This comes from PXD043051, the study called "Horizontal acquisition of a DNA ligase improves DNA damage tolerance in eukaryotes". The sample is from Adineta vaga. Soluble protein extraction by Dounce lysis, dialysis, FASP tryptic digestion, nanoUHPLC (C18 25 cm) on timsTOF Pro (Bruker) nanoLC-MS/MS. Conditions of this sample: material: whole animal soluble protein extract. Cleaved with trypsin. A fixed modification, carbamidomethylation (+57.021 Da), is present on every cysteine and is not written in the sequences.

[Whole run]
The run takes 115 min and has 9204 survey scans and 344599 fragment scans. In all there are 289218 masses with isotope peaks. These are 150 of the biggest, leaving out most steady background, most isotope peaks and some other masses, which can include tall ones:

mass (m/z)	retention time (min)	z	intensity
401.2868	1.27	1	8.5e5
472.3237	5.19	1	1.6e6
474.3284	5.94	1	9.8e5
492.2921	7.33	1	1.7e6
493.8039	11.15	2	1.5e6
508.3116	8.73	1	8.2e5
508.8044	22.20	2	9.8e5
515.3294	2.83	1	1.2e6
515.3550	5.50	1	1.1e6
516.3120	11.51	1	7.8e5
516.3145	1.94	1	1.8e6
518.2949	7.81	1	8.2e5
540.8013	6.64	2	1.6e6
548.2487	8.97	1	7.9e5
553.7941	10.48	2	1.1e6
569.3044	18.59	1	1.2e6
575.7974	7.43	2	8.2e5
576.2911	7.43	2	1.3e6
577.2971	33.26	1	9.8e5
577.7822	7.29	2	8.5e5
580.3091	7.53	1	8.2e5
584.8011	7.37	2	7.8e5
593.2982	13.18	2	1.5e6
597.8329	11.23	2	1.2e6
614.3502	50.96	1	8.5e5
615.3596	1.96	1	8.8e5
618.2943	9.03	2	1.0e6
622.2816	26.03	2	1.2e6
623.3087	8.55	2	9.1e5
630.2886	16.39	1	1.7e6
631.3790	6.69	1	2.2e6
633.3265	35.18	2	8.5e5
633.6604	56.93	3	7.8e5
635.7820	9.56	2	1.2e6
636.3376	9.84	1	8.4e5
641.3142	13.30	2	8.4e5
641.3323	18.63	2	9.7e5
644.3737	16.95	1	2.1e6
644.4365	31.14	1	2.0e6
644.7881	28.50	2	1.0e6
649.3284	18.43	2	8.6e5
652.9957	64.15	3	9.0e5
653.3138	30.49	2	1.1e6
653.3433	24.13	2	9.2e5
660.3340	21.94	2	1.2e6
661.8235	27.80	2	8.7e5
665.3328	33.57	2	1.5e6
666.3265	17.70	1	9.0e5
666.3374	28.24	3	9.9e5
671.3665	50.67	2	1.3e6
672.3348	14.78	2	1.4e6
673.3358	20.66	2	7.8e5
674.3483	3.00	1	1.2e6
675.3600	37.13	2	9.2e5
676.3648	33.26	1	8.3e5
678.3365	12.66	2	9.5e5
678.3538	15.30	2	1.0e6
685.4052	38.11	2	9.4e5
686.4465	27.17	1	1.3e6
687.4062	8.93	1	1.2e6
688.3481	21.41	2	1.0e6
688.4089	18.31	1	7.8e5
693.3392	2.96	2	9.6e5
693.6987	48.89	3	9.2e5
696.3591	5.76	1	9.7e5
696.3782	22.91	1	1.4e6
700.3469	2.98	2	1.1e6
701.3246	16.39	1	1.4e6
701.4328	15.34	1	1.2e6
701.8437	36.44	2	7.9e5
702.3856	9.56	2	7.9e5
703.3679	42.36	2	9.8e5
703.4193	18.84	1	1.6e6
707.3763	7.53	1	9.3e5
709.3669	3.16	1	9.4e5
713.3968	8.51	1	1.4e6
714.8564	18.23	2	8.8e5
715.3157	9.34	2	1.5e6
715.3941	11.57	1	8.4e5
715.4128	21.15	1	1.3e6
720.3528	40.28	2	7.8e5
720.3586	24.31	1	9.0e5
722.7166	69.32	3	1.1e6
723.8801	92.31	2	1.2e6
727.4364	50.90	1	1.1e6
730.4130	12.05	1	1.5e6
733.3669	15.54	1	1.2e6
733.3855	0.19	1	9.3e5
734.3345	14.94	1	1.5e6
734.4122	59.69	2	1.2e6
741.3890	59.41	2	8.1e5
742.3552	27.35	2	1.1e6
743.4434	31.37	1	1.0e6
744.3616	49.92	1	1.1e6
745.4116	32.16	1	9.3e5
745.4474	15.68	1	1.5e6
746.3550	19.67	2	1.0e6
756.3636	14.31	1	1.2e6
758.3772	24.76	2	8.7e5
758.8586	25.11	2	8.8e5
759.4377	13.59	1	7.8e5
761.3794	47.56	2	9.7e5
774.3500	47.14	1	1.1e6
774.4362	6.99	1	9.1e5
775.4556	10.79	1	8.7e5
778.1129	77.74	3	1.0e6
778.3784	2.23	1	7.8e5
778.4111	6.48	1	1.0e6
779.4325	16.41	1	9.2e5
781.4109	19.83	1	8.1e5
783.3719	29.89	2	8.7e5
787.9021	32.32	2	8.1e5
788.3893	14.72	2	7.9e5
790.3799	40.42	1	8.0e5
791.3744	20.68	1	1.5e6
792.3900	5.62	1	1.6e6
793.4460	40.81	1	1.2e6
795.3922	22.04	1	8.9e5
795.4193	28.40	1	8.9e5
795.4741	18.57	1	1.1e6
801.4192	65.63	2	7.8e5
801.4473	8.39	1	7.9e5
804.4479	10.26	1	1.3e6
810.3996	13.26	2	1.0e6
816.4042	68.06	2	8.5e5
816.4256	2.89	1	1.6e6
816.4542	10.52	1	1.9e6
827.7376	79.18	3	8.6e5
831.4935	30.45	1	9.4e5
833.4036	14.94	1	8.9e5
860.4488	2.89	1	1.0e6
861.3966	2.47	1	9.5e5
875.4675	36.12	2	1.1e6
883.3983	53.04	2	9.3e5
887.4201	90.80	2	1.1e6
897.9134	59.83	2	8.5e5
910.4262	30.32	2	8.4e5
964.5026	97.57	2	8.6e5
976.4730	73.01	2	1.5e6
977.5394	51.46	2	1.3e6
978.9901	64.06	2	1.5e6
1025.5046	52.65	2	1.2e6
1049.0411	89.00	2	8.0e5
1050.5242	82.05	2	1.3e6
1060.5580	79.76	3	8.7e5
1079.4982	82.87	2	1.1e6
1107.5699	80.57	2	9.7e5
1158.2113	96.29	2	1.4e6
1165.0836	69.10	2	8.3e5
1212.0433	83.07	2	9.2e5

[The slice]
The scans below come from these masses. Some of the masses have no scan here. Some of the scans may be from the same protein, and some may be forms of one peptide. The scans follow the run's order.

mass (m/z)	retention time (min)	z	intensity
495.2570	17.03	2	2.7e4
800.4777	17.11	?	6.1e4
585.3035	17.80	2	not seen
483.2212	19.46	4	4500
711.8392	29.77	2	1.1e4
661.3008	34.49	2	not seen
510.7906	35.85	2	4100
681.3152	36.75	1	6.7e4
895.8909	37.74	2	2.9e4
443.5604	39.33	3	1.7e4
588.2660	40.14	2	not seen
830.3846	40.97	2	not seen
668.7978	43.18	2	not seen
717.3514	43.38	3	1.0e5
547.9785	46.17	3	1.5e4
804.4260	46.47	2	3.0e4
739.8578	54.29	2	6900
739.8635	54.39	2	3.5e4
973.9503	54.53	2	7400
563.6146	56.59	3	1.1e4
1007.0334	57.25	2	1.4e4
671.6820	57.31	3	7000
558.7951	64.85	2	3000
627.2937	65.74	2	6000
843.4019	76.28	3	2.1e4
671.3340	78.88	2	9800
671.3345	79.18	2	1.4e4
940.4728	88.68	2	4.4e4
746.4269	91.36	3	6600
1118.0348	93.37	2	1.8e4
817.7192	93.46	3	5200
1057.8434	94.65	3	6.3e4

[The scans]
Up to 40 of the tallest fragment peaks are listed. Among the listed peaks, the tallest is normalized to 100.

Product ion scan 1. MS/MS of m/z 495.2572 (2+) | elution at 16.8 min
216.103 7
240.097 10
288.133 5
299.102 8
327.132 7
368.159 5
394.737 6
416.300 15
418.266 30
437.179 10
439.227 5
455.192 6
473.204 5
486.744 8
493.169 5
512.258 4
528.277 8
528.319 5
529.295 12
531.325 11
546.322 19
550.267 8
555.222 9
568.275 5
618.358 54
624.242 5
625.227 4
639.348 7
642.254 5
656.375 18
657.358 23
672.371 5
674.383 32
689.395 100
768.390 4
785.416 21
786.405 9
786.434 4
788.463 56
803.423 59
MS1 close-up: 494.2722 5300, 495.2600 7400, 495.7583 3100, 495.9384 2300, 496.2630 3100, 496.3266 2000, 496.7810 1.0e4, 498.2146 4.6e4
Suggested sequence: WEQQSLAK (confidence 99%)
From: B box-type domain-containing protein (EDS130_LOCUS21832, A0A814RNT1, Adineta ricciae)
Fragment matches:
288.133	a2+
418.266	y4+
486.744	precursor-NH3++
528.319	y5-H2O+
529.295	y5-NH3+
546.322	y5+
555.222	b4-NH3+
642.254	b5-NH3+
656.375	y6-H2O+
657.358	y6-NH3+
674.383	y6+
785.416	y7-H2O+
786.405	y7-NH3+
803.423	y7+

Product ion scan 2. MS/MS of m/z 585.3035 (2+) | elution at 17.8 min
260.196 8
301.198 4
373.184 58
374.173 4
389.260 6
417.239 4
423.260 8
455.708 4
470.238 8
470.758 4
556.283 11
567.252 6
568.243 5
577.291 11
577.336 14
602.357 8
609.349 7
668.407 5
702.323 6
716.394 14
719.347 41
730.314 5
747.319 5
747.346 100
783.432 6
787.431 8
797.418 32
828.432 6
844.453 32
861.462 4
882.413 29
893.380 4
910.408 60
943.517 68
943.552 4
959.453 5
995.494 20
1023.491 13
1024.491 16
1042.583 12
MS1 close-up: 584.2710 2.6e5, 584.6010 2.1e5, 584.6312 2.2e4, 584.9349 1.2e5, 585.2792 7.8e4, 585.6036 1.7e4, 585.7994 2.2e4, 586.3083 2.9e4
Suggested sequence: RTDPNYYLK (confidence 80%)
From: RING-type E3 ubiquitin transferase (EDS130_LOCUS7828, A0A813RZS9, Adineta ricciae), if the peptide is right
Fragment matches:
260.196	y2+
373.184	b3+
374.173	b6++
423.260	y3+
455.708	b7++
470.238	b4+
567.252	b5-NH3+
719.347	a6+
730.314	b6-NH3+
747.346	b6+
797.418	y6+
882.413	a7+
893.380	b7-NH3+
910.408	b7+
995.494	y8-H2O+
1023.491	b8+
1024.491	b8+ 13C

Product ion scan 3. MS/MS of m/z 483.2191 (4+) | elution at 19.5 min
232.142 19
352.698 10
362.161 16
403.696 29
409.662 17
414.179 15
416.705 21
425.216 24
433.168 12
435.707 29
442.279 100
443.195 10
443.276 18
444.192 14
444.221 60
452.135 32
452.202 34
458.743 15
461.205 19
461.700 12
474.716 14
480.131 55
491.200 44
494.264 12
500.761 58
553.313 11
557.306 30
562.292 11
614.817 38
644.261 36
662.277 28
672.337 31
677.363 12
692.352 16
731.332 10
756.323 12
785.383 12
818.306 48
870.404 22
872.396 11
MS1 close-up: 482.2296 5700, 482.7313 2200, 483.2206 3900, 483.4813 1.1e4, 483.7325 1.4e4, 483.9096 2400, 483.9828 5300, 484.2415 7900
Suggested sequence: no peptide assigned

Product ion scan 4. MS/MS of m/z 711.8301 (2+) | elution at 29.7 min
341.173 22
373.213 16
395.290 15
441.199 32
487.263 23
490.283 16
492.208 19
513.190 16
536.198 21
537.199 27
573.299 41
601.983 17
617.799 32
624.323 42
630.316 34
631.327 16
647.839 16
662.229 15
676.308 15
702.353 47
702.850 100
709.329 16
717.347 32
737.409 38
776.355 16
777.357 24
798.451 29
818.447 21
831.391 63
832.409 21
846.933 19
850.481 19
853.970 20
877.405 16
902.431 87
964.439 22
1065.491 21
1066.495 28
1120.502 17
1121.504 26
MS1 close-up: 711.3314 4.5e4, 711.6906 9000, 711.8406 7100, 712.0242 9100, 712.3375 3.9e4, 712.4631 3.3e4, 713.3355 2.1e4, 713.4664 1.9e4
Suggested sequence: GMLSMANSGPNTNK selected as M+1 (confidence 90%)
From: RING-type E3 ubiquitin transferase (EDS130_LOCUS7828, A0A813RZS9, Adineta ricciae)
Fragment matches:
573.299	y5+
630.316	y6+
717.347	y7+
831.391	y8+
902.431	y9+
1120.502	y11+
1121.504	y11+ 13C

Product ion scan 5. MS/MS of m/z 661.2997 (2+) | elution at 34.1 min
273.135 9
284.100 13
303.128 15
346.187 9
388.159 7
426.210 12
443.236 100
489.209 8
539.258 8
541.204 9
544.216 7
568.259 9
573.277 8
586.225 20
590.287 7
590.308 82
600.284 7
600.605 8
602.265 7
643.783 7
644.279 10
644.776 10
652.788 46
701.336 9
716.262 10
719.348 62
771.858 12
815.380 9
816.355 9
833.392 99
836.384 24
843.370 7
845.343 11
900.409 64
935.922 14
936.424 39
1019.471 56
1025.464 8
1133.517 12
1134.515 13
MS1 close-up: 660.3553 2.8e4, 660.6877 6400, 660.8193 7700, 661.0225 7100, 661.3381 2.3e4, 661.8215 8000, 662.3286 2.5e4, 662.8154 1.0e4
Suggested sequence: TSNWNEFPNGR (confidence 99%)
From: methylenetetrahydrofolate reductase (NADPH) (VCS650_LOCUS34287, A0A815I3B1, Adineta steineri)
Fragment matches:
303.128	b3+
346.187	y3+
388.159	SNW internal
426.210	y4-NH3+
443.236	y4+
489.209	b4+
544.216	NWNE internal
573.277	y5-NH3+
586.225	b5-NH3+
590.308	y5+
602.265	y10-NH3++
652.788	precursor-NH3++
701.336	y6-H2O+
719.348	y6+
815.380	y7-H2O+
816.355	y7-NH3+
833.392	y7+
1019.471	y8+
1133.517	y9+
1134.515	y9+ 13C

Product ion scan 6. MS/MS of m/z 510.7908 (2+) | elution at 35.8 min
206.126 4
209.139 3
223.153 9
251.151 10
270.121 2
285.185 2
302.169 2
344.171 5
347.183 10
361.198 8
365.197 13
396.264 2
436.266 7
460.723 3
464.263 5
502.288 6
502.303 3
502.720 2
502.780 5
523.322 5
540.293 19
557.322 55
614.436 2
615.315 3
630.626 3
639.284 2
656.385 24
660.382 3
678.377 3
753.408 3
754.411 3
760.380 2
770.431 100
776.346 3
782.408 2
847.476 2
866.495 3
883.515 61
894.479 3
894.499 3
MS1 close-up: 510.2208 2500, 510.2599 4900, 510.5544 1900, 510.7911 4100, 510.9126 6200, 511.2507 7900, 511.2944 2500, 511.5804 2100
Suggested sequence: HLNVPVWR (confidence 99%)
From: Galactonate dehydratase (VCS650_LOCUS17567, A0A814KLG9, Adineta steineri)
Fragment matches:
223.153	a2+
251.151	b2+
344.171	y2-NH3+
347.183	b3-H2O+
361.198	y2+
365.197	b3+
436.266	a4+
464.263	b4+
540.293	y4-NH3+
557.322	y4+
656.385	y5+
660.382	b6+
753.408	y6-NH3+
770.431	y6+
866.495	y7-NH3+
883.515	y7+

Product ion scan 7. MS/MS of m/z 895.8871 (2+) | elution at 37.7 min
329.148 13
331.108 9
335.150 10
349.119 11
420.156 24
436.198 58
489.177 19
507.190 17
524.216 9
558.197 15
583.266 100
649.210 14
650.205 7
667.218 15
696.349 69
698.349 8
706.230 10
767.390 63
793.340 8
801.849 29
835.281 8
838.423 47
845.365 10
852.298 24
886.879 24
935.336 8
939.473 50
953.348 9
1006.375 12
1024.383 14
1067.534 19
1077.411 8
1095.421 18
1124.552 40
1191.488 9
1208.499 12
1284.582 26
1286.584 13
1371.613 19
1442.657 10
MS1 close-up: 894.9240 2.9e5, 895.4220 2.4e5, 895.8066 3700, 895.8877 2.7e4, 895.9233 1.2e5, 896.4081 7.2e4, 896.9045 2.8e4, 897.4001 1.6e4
Suggested sequence: TSCATCGQTGAIFTCR (confidence 40%); else TSCATCGQTAGIFTCR (confidence 35%)
Fragment matches (best match):
331.108	b3-H2O+
335.150	y2+
349.119	b3+
420.156	b4+
436.198	y3+
583.266	y4+
696.349	y5+
767.390	y6+
793.340	y14-NH3++
801.849	y14++
845.365	y15++
886.879	precursor-H2O++
1006.375	b10-H2O+
1024.383	b10+
1077.411	b11-H2O+
1095.421	b11+
1191.488	b12-NH3+
1208.499	b12+
1371.613	y12+
1442.657	y13+

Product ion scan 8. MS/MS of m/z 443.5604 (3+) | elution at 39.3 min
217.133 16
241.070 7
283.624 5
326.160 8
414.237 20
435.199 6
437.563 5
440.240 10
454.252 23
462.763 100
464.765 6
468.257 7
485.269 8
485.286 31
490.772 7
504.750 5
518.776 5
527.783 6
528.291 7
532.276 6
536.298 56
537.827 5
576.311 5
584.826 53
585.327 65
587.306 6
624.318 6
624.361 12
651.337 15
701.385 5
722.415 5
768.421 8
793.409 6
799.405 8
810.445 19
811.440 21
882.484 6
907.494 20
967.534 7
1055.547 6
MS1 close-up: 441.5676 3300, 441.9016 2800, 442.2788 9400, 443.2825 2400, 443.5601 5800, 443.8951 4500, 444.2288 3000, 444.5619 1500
Suggested sequence: CPFPWRPNVR (confidence 98%)
From: B box-type domain-containing protein (EDS130_LOCUS21832, A0A814RNT1, Adineta ricciae)
Fragment matches:
414.237	y6++
437.563	precursor-H2O+++
440.240	PWR internal
454.252	y7-NH3++
462.763	y7++
468.257	y4-NH3+
485.286	y4+
527.783	y8-NH3++
536.298	y8++
576.311	y9-NH3++
584.826	y9++
585.327	y9++ 13C
624.361	y5-NH3+
651.337	PWRPN internal
810.445	y6-NH3+
907.494	y7-NH3+

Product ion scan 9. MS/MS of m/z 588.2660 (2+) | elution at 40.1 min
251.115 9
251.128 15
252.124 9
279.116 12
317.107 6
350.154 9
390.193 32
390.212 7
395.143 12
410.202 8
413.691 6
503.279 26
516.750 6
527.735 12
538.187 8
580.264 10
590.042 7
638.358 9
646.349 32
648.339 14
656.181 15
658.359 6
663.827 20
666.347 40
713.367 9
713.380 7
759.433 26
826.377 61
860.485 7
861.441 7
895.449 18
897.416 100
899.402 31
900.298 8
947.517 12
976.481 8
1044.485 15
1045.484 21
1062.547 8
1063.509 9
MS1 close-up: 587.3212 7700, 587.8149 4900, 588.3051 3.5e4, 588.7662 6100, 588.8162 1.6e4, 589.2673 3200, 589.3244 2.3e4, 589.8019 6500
Suggested sequence: MFACYIGGEK (confidence 99%)
From: methylenetetrahydrofolate reductase (NADPH) (VCS650_LOCUS34287, A0A815I3B1, Adineta steineri)
Fragment matches:
279.116	b2+
350.154	b3+
390.193	y4+
413.691	y7++
503.279	y5+
648.339	y6-H2O+
666.347	y6+
826.377	y7+
897.416	y8+
1044.485	y9+
Probably mixed in: IDSTLEQTLR, 2+, precursor 588.32. Ions: y5+ 646.349, y6+ 759.433, y7+ 860.485, y8+ 947.517, y9+ 1062.547

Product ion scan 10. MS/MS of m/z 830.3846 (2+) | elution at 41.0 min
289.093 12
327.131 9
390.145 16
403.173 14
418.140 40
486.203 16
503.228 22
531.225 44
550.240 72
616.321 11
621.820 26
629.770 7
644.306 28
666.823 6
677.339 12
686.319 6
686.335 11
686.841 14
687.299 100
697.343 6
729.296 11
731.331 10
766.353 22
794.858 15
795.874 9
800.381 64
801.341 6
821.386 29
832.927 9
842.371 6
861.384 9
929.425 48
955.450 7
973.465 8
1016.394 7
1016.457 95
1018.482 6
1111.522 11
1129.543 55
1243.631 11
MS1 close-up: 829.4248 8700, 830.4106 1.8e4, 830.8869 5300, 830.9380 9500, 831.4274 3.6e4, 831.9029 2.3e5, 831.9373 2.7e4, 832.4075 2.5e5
Suggested sequence: AGCELLSELHGCSAR (confidence 99%)
From: Deacetylase sirtuin-type domain-containing protein (EDS130_LOCUS21661, A0A814RIA6, Adineta ricciae)
Fragment matches:
289.093	b3+
390.145	a4+
418.140	b4+
503.228	a5+
531.225	b5+
550.240	y5+
621.820	y11++
644.306	b6+
677.339	y12-H2O++
686.335	y12++
686.841	y12++ 13C
687.299	y6+
731.331	b7+
766.353	y13++
794.858	y14++
800.381	y7+
821.386	precursor-H2O++
842.371	b8-H2O+
929.425	y8+
955.450	b9-H2O+
973.465	b9+
1016.457	y9+
1111.522	y10-H2O+
1129.543	y10+

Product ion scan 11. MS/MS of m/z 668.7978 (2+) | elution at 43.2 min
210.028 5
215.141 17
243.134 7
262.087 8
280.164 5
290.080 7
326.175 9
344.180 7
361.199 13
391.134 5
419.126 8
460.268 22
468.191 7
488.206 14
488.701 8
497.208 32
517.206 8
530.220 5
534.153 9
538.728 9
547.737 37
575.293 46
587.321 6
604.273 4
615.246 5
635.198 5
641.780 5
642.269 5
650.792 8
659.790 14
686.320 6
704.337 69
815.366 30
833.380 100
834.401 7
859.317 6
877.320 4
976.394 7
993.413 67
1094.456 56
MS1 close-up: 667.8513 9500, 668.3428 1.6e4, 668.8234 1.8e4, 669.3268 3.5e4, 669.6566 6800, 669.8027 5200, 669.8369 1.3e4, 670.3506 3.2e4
Suggested sequence: ELTCEEDVWR (confidence 99%)
From: methylenetetrahydrofolate reductase (NADPH) (VCS650_LOCUS34287, A0A815I3B1, Adineta steineri)
Fragment matches:
215.141	a2+
243.134	b2+
262.087	TC internal
290.080	CE internal
326.175	b3-H2O+
344.180	b3+
361.199	y2+
419.126	CEE internal
460.268	y3+
488.206	y7-H2O++
488.701	y7-NH3++
497.208	y7++
534.153	CEED internal
538.728	y8-H2O++
547.737	y8++
575.293	y4+
604.273	y9++
615.246	b5-H2O+
659.790	precursor-H2O++
686.320	y5-H2O+
704.337	y5+
815.366	y6-H2O+
833.380	y6+
859.317	b7-H2O+
877.320	b7+
976.394	b8+
993.413	y7+
1094.456	y8+

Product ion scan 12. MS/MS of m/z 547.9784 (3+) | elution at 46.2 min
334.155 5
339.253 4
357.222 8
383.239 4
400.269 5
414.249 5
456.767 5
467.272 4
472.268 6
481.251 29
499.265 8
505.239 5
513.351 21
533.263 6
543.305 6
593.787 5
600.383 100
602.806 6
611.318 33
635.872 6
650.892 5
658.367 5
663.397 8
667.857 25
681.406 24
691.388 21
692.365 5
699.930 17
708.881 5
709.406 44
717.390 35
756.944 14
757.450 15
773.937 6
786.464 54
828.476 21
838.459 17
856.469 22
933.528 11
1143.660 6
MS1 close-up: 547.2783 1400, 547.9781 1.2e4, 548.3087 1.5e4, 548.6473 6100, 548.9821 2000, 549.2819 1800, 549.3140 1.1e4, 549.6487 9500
Suggested sequence: ENVRPIFWSIRPK (confidence 99%)
From: methylenetetrahydrofolate reductase (NADPH) (VCS650_LOCUS34287, A0A815I3B1, Adineta steineri)
Fragment matches:
334.155	FW internal
383.239	y3-NH3+
400.269	y3+
467.272	y7++
481.251	b4-H2O+
499.265	b4+
513.351	y4+
543.305	WSIR internal
600.383	y5+
681.406	a6+
691.388	b6-H2O+
692.365	b6-NH3+
699.930	y11++
709.406	b6+
756.944	y12++
757.450	y12++ 13C
786.464	y6+
828.476	a7+
838.459	b7-H2O+
856.469	b7+
933.528	y7+
1143.660	y9+

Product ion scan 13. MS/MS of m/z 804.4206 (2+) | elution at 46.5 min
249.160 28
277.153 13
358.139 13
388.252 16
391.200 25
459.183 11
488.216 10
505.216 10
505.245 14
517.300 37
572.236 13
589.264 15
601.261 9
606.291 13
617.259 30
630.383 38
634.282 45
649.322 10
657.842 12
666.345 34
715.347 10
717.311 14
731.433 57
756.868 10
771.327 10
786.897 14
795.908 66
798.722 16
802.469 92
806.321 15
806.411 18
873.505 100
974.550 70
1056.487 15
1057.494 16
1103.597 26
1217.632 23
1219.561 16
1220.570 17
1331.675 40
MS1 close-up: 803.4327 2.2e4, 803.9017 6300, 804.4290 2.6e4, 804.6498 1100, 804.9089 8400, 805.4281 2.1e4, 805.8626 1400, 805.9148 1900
Suggested sequence: YINNETAATLQ[+0.9840]QIK (confidence 90%); else YINNETAATLQQ[+0.9840]IK (confidence 10%)
From: RING-type E3 ubiquitin transferase (EDS130_LOCUS7828, A0A813RZS9, Adineta ricciae)
Fragment matches (best match):
249.160	a2+
277.153	b2+
358.139	NNE internal
388.252	y3+
391.200	b3+
459.183	NNET internal
488.216	b4-NH3+
505.245	b4+
517.300	y4+
606.291	a5+
617.259	b5-NH3+
630.383	y5+
634.282	b5+
657.842	y12-NH3++
666.345	y12++
717.311	b6-H2O+
731.433	y6+
795.908	precursor-NH3++
802.469	y7+
873.505	y8+
974.550	y9+
1103.597	y10+
1217.632	y11+
1220.570	b11+
1331.675	y12+

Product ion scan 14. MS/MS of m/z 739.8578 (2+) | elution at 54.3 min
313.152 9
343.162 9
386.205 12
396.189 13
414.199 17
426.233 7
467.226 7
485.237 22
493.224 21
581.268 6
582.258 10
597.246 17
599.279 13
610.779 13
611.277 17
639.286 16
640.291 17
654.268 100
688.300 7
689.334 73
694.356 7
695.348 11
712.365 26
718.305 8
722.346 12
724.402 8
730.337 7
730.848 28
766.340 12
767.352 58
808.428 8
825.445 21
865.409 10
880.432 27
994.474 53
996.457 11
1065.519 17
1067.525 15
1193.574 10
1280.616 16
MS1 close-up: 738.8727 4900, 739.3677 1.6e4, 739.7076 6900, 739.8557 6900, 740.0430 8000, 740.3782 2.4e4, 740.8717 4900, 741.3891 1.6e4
Suggested sequence: TPSGAANLIGCFDR (confidence 99%)
From: methylenetetrahydrofolate reductase (NADPH) (VCS650_LOCUS34287, A0A815I3B1, Adineta steineri)
Fragment matches:
313.152	PSGA internal
343.162	b4+
386.205	a5+
396.189	b5-H2O+
414.199	b5+
467.226	b6-H2O+
485.237	b6+
581.268	b7-H2O+
582.258	b7-NH3+
597.246	y4+
599.279	b7+
654.268	y5+
689.334	y13++
694.356	b8-H2O+
712.365	b8+
730.848	precursor-H2O++
767.352	y6+
808.428	b9-NH3+
825.445	b9+
880.432	y7+
994.474	y8+
1065.519	y9+
1193.574	y11+
1280.616	y12+

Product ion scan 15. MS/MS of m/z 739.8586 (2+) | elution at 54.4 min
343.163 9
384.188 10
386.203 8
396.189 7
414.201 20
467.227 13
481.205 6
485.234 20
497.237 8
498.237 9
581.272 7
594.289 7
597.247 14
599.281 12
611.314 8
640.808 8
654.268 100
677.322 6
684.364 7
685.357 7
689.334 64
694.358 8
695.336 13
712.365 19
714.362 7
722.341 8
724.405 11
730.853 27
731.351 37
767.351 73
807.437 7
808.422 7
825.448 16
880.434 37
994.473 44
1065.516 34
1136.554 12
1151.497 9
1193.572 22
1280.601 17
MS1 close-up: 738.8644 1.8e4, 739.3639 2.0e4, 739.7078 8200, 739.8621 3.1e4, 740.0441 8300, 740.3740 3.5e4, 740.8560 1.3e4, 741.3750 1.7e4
Same precursor as scan 14 and at about the same time. Shared peaks include that scan's y5+, y6+, y7+, y8+, y9+, y11+, y12+ and y13++.
Suggested sequence: TPSGAANLIGCFDR (confidence 99%)
From: methylenetetrahydrofolate reductase (NADPH) (VCS650_LOCUS34287, A0A815I3B1, Adineta steineri)
Fragment matches:
343.163	b4+
384.188	PSGAA internal
386.203	a5+
396.189	b5-H2O+
414.201	b5+
467.227	b6-H2O+
485.234	b6+
581.272	b7-H2O+
597.247	y4+
599.281	b7+
640.808	y12++
654.268	y5+
684.364	a8+
689.334	y13++
694.358	b8-H2O+
695.336	b8-NH3+
712.365	b8+
730.853	precursor-H2O++
731.351	precursor-NH3++
767.351	y6+
807.437	b9-H2O+
808.422	b9-NH3+
825.448	b9+
880.434	y7+
994.473	y8+
1065.516	y9+
1136.554	y10+
1193.572	y11+
1280.601	y12+

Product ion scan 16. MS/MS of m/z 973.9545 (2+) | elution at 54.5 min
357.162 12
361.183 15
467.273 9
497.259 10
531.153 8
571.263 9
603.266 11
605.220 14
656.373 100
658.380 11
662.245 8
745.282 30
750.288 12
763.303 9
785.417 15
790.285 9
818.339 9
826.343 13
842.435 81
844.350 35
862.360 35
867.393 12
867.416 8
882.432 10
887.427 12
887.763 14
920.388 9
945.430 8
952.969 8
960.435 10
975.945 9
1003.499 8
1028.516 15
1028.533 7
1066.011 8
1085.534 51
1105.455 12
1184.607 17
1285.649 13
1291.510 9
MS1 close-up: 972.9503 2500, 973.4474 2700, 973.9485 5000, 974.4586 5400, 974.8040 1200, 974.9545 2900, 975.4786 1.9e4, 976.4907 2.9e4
Suggested sequence: ITCDDGTVGWGEPVVEGR (confidence 99%)
From: Galactonate dehydratase (VCS650_LOCUS17567, A0A814KLG9, Adineta steineri)
Fragment matches:
357.162	b3-H2O+
361.183	y3+
605.220	b5+
656.373	y6+
662.245	b6+
745.282	b7-H2O+
763.303	b7+
785.417	y7+
842.435	y8+
844.350	b8-H2O+
862.360	b8+
1028.516	y9+
1085.534	y10+
1105.455	b10+
1184.607	y11+
1285.649	y12+
1291.510	b12+

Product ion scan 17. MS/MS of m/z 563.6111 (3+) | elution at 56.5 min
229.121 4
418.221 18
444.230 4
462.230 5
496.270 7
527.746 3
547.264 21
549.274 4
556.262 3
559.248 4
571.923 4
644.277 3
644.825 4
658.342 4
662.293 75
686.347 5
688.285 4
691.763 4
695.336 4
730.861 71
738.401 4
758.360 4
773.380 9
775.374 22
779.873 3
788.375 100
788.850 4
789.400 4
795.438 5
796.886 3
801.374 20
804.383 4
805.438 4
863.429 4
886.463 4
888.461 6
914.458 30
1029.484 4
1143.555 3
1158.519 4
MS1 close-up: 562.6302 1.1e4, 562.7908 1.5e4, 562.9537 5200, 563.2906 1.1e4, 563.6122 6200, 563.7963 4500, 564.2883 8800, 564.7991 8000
Suggested sequence: IDATRDELLDEWGR (confidence 99%)
From: methylenetetrahydrofolate reductase (NADPH) (VCS650_LOCUS34287, A0A815I3B1, Adineta steineri)
Fragment matches:
229.121	b2+
418.221	y3+
547.264	y4+
644.277	y5-H2O+
644.825	y10++
662.293	y5+
686.347	y11-H2O++
695.336	y11++
730.861	y12++
773.380	a7+
775.374	y6+
788.375	y13++
801.374	b7+
886.463	a8+
888.461	y7+
914.458	b8+

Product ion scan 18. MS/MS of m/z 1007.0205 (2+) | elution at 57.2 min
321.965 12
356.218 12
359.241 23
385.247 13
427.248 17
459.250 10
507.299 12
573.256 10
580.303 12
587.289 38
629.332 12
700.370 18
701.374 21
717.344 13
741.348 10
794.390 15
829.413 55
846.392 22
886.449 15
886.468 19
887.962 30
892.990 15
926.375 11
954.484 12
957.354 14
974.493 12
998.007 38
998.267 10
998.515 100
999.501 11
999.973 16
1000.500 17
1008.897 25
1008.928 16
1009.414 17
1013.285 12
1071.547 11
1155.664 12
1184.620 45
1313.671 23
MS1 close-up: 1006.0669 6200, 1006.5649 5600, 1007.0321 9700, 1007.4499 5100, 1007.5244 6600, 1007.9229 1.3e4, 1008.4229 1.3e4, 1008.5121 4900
Suggested sequence: EILACIEPIKENDEAIR (confidence 98%)
From: methylenetetrahydrofolate reductase (NADPH) (VCS650_LOCUS34287, A0A815I3B1, Adineta steineri)
Fragment matches:
356.218	b3+
359.241	y3+
427.248	b4+
587.289	b5+
700.370	b6+
717.344	y6+
829.413	b7+
846.392	y7+
974.493	y8+
998.007	precursor-H2O++
998.515	precursor-NH3++
1184.620	y10+
1313.671	y11+

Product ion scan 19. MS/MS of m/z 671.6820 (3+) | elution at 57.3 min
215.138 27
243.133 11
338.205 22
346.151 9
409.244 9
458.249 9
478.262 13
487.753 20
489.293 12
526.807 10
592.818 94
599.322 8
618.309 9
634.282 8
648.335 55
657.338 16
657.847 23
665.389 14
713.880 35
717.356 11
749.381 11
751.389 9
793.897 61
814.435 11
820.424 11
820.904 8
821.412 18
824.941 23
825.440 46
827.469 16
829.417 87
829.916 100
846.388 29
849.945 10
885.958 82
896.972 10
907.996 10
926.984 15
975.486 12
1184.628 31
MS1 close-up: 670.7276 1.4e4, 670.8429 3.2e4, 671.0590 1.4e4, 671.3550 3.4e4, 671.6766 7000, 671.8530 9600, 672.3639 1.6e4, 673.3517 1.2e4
The same neutral mass as scan 18, in a different charge state and at about the same time. Recurring here: scan 18's b7+, y6+, y7+ and y10+.
Suggested sequence: EILACIEPIKENDEAIR (confidence 99%)
From: methylenetetrahydrofolate reductase (NADPH) (VCS650_LOCUS34287, A0A815I3B1, Adineta steineri)
Fragment matches:
215.138	a2+
243.133	b2+
338.205	b3-H2O+
409.244	b4-H2O+
487.753	y8++
592.818	y10++
648.335	y11-H2O++
657.338	y11++
713.880	y12++
717.356	y6+
793.897	y13++
820.424	y14-H2O++
820.904	y14-NH3++
829.417	b7+
846.388	y7+
885.958	y15++
1184.628	y10+

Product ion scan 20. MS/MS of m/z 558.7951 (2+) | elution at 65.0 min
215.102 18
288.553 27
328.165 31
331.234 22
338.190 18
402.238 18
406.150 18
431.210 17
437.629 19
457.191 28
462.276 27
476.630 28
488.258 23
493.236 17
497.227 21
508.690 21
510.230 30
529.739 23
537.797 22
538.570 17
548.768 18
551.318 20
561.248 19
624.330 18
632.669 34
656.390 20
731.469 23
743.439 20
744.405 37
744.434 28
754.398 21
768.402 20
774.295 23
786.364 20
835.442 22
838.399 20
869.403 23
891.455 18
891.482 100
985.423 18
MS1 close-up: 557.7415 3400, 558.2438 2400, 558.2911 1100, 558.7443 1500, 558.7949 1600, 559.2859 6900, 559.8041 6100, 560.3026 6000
Suggested sequence: no confident match

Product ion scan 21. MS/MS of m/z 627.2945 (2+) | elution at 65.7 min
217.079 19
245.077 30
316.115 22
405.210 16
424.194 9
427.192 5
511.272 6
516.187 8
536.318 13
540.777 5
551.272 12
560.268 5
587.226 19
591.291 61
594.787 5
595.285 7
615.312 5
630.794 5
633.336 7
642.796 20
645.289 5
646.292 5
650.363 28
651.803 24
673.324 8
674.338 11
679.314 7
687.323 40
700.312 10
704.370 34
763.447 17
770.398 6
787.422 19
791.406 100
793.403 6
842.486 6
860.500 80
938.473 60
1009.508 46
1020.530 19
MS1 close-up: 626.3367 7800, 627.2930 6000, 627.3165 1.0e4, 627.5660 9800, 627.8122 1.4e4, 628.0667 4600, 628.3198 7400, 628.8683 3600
Suggested sequence: DEAFSLWTER (confidence 99%)
From: methylenetetrahydrofolate reductase (NADPH) (VCS650_LOCUS34287, A0A815I3B1, Adineta steineri)
Fragment matches:
245.077	b2+
316.115	b3+
405.210	y3+
591.291	y4+
645.289	b6-H2O+
704.370	y5+
791.406	y6+
938.473	y7+
1009.508	y8+

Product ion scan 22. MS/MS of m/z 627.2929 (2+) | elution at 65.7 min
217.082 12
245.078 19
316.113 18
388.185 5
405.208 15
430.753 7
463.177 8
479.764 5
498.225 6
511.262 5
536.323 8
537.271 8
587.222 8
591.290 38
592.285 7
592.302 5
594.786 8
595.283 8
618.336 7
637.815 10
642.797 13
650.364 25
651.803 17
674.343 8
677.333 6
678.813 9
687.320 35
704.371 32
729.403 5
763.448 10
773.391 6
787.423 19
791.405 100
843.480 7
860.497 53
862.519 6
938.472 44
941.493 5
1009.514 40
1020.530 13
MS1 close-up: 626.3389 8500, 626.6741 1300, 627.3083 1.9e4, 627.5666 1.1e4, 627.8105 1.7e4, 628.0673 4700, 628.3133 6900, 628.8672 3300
The same precursor as scan 21 and at about the same time. Shared peaks include that scan's b2+, b3+, y3+, y4+, y5+, y6+, y7+ and y8+.
Suggested sequence: DEAFSLWTER (confidence 99%)
From: methylenetetrahydrofolate reductase (NADPH) (VCS650_LOCUS34287, A0A815I3B1, Adineta steineri)
Fragment matches:
217.082	a2+
245.078	b2+
316.113	b3+
388.185	y3-NH3+
405.208	y3+
463.177	b4+
591.290	y4+
704.371	y5+
773.391	y6-H2O+
791.405	y6+
938.472	y7+
1009.514	y8+

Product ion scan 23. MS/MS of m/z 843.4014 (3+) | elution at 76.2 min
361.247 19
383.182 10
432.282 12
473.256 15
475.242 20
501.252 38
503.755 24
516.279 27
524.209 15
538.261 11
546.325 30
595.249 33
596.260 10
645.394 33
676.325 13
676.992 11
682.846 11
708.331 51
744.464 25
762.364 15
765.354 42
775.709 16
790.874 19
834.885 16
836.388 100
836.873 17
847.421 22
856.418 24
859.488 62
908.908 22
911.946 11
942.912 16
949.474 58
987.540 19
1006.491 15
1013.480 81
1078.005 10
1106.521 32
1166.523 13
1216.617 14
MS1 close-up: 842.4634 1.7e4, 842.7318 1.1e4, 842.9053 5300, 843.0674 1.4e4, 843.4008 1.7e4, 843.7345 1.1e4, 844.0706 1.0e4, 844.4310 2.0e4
Suggested sequence: M[+15.9949]AVGQPLFCDITWHPAGDPASNK (confidence 60%)
From: methylenetetrahydrofolate reductase (NADPH) (VCS650_LOCUS34287, A0A815I3B1, Adineta steineri), if the peptide is right
Fragment matches:
516.279	y5+
834.885	y15++
856.418	y9+
1013.480	y18++

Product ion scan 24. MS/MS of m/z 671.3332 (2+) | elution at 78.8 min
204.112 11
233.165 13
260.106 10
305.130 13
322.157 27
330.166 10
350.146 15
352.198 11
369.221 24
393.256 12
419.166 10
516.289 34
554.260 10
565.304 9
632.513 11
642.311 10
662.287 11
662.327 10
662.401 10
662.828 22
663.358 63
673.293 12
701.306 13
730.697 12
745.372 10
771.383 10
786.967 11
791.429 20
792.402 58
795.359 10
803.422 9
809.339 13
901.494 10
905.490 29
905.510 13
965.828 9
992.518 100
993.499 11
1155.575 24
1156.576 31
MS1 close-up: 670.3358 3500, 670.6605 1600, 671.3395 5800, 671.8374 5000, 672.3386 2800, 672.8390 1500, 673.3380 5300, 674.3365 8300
Suggested sequence: WYSLEFFPPR (confidence 99%)
From: methylenetetrahydrofolate reductase (NADPH) (VCS650_LOCUS34287, A0A815I3B1, Adineta steineri)
Fragment matches:
322.157	a2+
330.166	SLE internal
350.146	b2+
352.198	y3-NH3+
369.221	y3+
419.166	b3-H2O+
516.289	y4+
662.327	precursor-H2O++
662.828	precursor-NH3++
663.358	y5+
792.402	y6+
905.490	y7+
992.518	y8+
1155.575	y9+
1156.576	y9+ 13C

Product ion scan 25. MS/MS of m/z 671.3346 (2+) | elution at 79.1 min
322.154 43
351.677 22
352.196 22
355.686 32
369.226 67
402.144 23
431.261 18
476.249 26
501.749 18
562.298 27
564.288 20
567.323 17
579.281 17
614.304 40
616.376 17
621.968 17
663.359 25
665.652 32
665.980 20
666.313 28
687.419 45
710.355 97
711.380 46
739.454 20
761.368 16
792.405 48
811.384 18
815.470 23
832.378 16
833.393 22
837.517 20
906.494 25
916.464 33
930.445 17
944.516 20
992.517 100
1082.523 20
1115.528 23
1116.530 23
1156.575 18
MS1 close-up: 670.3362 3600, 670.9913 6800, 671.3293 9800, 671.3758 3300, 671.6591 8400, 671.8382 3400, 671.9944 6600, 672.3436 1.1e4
The same precursor as scan 24 and at about the same time. The peaks in common include scan 24's y3+, y5+, y6+ and y8+.
Suggested sequence: WYSLEFFPPR (confidence 90%)
From: methylenetetrahydrofolate reductase (NADPH) (VCS650_LOCUS34287, A0A815I3B1, Adineta steineri)
Fragment matches:
322.154	a2+
352.196	y3-NH3+
369.226	y3+
663.359	y5+
792.405	y6+
992.517	y8+

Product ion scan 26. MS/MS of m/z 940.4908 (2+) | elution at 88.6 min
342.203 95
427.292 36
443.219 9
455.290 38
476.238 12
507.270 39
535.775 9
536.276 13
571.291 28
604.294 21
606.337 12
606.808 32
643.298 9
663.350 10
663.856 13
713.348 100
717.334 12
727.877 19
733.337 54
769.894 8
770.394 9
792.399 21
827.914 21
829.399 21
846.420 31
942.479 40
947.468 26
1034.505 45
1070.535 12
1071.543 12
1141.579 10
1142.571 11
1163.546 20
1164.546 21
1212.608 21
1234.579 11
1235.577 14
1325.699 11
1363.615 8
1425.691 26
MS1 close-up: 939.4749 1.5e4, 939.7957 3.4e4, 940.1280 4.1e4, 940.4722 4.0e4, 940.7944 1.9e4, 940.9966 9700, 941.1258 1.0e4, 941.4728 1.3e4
Suggested sequence: IIDIPGFNEFQVGQFR (confidence 90%)
From: AIG1-like protein (B3G4J1, Adineta vaga)
Fragment matches:
342.203	b3+
427.292	a4+
455.290	b4+
507.270	y4+
606.337	y5+
713.348	y12++
769.894	y13++
770.394	y13++ 13C
1425.691	y12+
Probably mixed in: AELEKEELQAALEEAESTLEQEEAK, 3+, precursor 939.79. Ions: y4+ 476.238, y5+ 604.294, y6+ 733.337, b7+ 829.399, y7+ 846.420, b8+ 942.479, y8+ 947.468, y9+ 1034.505, b9+ 1070.535, b10+ 1141.579, y10+ 1163.546, b11+ 1212.608, y11+ 1234.579, b12+ 1325.699

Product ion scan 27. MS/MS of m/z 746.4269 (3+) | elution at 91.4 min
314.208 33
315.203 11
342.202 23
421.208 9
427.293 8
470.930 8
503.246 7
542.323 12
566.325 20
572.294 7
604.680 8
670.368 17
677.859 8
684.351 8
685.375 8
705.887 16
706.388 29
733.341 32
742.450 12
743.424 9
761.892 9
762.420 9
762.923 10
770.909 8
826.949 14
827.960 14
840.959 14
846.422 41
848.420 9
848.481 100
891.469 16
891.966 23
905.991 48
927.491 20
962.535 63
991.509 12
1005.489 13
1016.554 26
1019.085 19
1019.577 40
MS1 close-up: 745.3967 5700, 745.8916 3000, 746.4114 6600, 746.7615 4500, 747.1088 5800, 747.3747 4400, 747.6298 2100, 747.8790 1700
Suggested sequence: SLLLDPLNELIHHINTVAPK (confidence 90%)
From: Uncharacterized protein (OKA104_LOCUS18739, A0A819BY84, Adineta steineri)
Fragment matches:
314.208	b3+
315.203	y3+
342.202	LLD internal
427.293	b4+
542.323	b5+
742.450	y7+
743.424	y13++
848.481	y15++
905.991	y16++
962.535	y17++
1016.554	y9+
1019.085	y18++

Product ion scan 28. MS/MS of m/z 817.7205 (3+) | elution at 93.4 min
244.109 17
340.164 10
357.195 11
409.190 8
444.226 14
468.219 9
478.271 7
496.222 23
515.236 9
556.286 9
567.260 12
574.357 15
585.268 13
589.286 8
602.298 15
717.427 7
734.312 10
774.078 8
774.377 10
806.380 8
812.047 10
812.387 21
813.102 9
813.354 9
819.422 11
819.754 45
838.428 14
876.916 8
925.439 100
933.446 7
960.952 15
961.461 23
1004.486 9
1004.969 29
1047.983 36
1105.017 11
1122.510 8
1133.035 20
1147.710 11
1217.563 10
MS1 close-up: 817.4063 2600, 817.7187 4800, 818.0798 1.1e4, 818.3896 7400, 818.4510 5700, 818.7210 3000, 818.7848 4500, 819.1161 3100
Suggested sequence: WGLSSAPSFGMLTDYHLFYMK (confidence 99%)
From: methylenetetrahydrofolate reductase (NADPH) (VCS650_LOCUS34287, A0A815I3B1, Adineta steineri)
Fragment matches:
244.109	b2+
357.195	b3+
444.226	b4+
602.298	b6+
812.047	precursor-NH3+++
812.387	precursor-NH3+++ 13C
838.428	y6+
876.916	y14++
925.439	y15++
933.446	b9+
960.952	y16++
961.461	y16++ 13C
1004.486	y17++
1047.983	y18++
1133.035	y20++
1217.563	y9+

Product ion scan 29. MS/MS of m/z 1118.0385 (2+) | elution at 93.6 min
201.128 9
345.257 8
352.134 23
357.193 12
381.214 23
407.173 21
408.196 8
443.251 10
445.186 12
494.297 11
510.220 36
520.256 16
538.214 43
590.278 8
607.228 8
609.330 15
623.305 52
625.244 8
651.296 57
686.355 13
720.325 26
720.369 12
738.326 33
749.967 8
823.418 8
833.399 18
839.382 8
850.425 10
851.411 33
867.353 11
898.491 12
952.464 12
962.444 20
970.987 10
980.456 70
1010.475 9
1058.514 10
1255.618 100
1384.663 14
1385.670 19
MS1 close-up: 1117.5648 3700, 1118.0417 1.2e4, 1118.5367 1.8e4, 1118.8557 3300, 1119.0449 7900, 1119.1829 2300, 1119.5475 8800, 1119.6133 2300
Suggested sequence: MYGWLSLEPTGDYIDLYAK (confidence 99%)
From: Galactonate dehydratase (VCS650_LOCUS17567, A0A814KLG9, Adineta steineri)
Fragment matches:
352.134	b3+
357.193	GWL internal
381.214	y3+
407.173	YGW internal
443.251	LSLE internal
494.297	y4+
510.220	a4+
520.256	y9-H2O++
538.214	b4+
609.330	y5+
623.305	a5+
651.296	b5+
720.325	b6-H2O+
738.326	b6+
823.418	a7+
833.399	b7-H2O+
851.411	b7+
952.464	a8+
962.444	b8-H2O+
970.987	y17++
980.456	b8+
1255.618	y11+
1384.663	y12+
1385.670	y12+ 13C

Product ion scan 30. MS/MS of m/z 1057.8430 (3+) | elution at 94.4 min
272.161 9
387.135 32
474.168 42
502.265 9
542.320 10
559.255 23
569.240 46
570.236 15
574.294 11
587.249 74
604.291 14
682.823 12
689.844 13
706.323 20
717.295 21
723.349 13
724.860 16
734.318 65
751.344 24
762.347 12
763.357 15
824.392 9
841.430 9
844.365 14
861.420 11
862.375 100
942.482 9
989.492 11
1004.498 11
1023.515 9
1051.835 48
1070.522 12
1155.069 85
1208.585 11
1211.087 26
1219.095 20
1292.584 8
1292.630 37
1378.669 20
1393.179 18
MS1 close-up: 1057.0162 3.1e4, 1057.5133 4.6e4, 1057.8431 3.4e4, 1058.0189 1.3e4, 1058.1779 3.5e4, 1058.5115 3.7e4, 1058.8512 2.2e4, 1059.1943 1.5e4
Suggested sequence: no confident match
Part of the spectrum fits: CPESLFQPSFLGMEVAGIHETTFNSIMK, 3+, precursor 1057.51. Ions: b3+ 387.135, b4+ 474.168, b5+ 587.249, b6+ 734.318, b7+ 862.375, y9+ 1070.522

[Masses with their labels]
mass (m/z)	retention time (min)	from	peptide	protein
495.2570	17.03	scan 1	WEQQSLAK	B box-type domain-containing protein (A0A814RNT1)
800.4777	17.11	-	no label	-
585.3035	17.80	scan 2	RTDPNYYLK (uncertain)	RING-type E3 ubiquitin transferase (A0A813RZS9), if the peptide is right
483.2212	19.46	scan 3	no label	-
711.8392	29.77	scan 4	GMLSMANSGPNTNK selected as M+1	RING-type E3 ubiquitin transferase (A0A813RZS9)
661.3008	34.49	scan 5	TSNWNEFPNGR	methylenetetrahydrofolate reductase (NADPH) (A0A815I3B1)
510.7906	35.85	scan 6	HLNVPVWR	Galactonate dehydratase (A0A814KLG9)
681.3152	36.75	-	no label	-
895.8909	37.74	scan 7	TSCATCGQTGAIFTCR (only a guess)	-
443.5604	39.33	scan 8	CPFPWRPNVR	B box-type domain-containing protein (A0A814RNT1)
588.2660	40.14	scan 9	MFACYIGGEK	methylenetetrahydrofolate reductase (NADPH) (A0A815I3B1)
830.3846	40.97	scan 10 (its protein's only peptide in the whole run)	AGCELLSELHGCSAR	Deacetylase sirtuin-type domain-containing protein (A0A814RIA6) (rests on one peptide)
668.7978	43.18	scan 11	ELTCEEDVWR	methylenetetrahydrofolate reductase (NADPH) (A0A815I3B1)
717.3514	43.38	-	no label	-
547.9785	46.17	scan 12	ENVRPIFWSIRPK	methylenetetrahydrofolate reductase (NADPH) (A0A815I3B1)
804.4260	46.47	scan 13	YINNETAATLQ[+0.9840]QIK (site uncertain)	RING-type E3 ubiquitin transferase (A0A813RZS9)
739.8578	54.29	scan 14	TPSGAANLIGCFDR	methylenetetrahydrofolate reductase (NADPH) (A0A815I3B1)
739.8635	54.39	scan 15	TPSGAANLIGCFDR	methylenetetrahydrofolate reductase (NADPH) (A0A815I3B1)
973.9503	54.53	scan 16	ITCDDGTVGWGEPVVEGR	Galactonate dehydratase (A0A814KLG9)
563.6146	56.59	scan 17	IDATRDELLDEWGR	methylenetetrahydrofolate reductase (NADPH) (A0A815I3B1)
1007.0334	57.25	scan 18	EILACIEPIKENDEAIR	methylenetetrahydrofolate reductase (NADPH) (A0A815I3B1)
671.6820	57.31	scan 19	EILACIEPIKENDEAIR	methylenetetrahydrofolate reductase (NADPH) (A0A815I3B1)
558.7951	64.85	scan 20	no label	-
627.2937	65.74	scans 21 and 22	DEAFSLWTER	methylenetetrahydrofolate reductase (NADPH) (A0A815I3B1)
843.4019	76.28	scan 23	M[+15.9949]AVGQPLFCDITWHPAGDPASNK (uncertain)	methylenetetrahydrofolate reductase (NADPH) (A0A815I3B1), if the peptide is right
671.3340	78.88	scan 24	WYSLEFFPPR	methylenetetrahydrofolate reductase (NADPH) (A0A815I3B1)
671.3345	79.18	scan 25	WYSLEFFPPR	methylenetetrahydrofolate reductase (NADPH) (A0A815I3B1)
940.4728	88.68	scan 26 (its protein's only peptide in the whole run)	IIDIPGFNEFQVGQFR	AIG1-like protein (B3G4J1) (rests on one peptide)
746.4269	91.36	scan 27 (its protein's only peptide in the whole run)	SLLLDPLNELIHHINTVAPK	Uncharacterized protein (A0A819BY84) (rests on one peptide)
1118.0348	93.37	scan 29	MYGWLSLEPTGDYIDLYAK	Galactonate dehydratase (A0A814KLG9)
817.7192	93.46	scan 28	WGLSSAPSFGMLTDYHLFYMK	methylenetetrahydrofolate reductase (NADPH) (A0A815I3B1)
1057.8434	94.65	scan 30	no label	-

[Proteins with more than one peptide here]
- Scans 1 and 8: 2 peptides of B box-type domain-containing protein (EDS130_LOCUS21832, A0A814RNT1, Adineta ricciae). These scans cover residues 79-86 and 312-321 of its 325 residues.
- Scans 4 and 13: 2 peptides of RING-type E3 ubiquitin transferase (EDS130_LOCUS7828, A0A813RZS9, Adineta ricciae). These scans cover residues 200-213 and 375-388 of its 553 residues. Scan 2 may belong here too.
- Scans 5, 9, 11, 12, 14, 15, 17, 18, 19, 21, 22, 24, 25 and 28: 10 peptides of methylenetetrahydrofolate reductase (NADPH) (VCS650_LOCUS34287, A0A815I3B1, Adineta steineri). These scans cover residues 55-78, 407-423, 490-502, 508-573 and 715-724 of its 782 residues. Scan 23 may belong here too.
- Scans 6, 16 and 29: 3 peptides of Galactonate dehydratase (VCS650_LOCUS17567, A0A814KLG9, Adineta steineri). These scans cover residues 15-32, 92-99 and 111-129 of its 395 residues.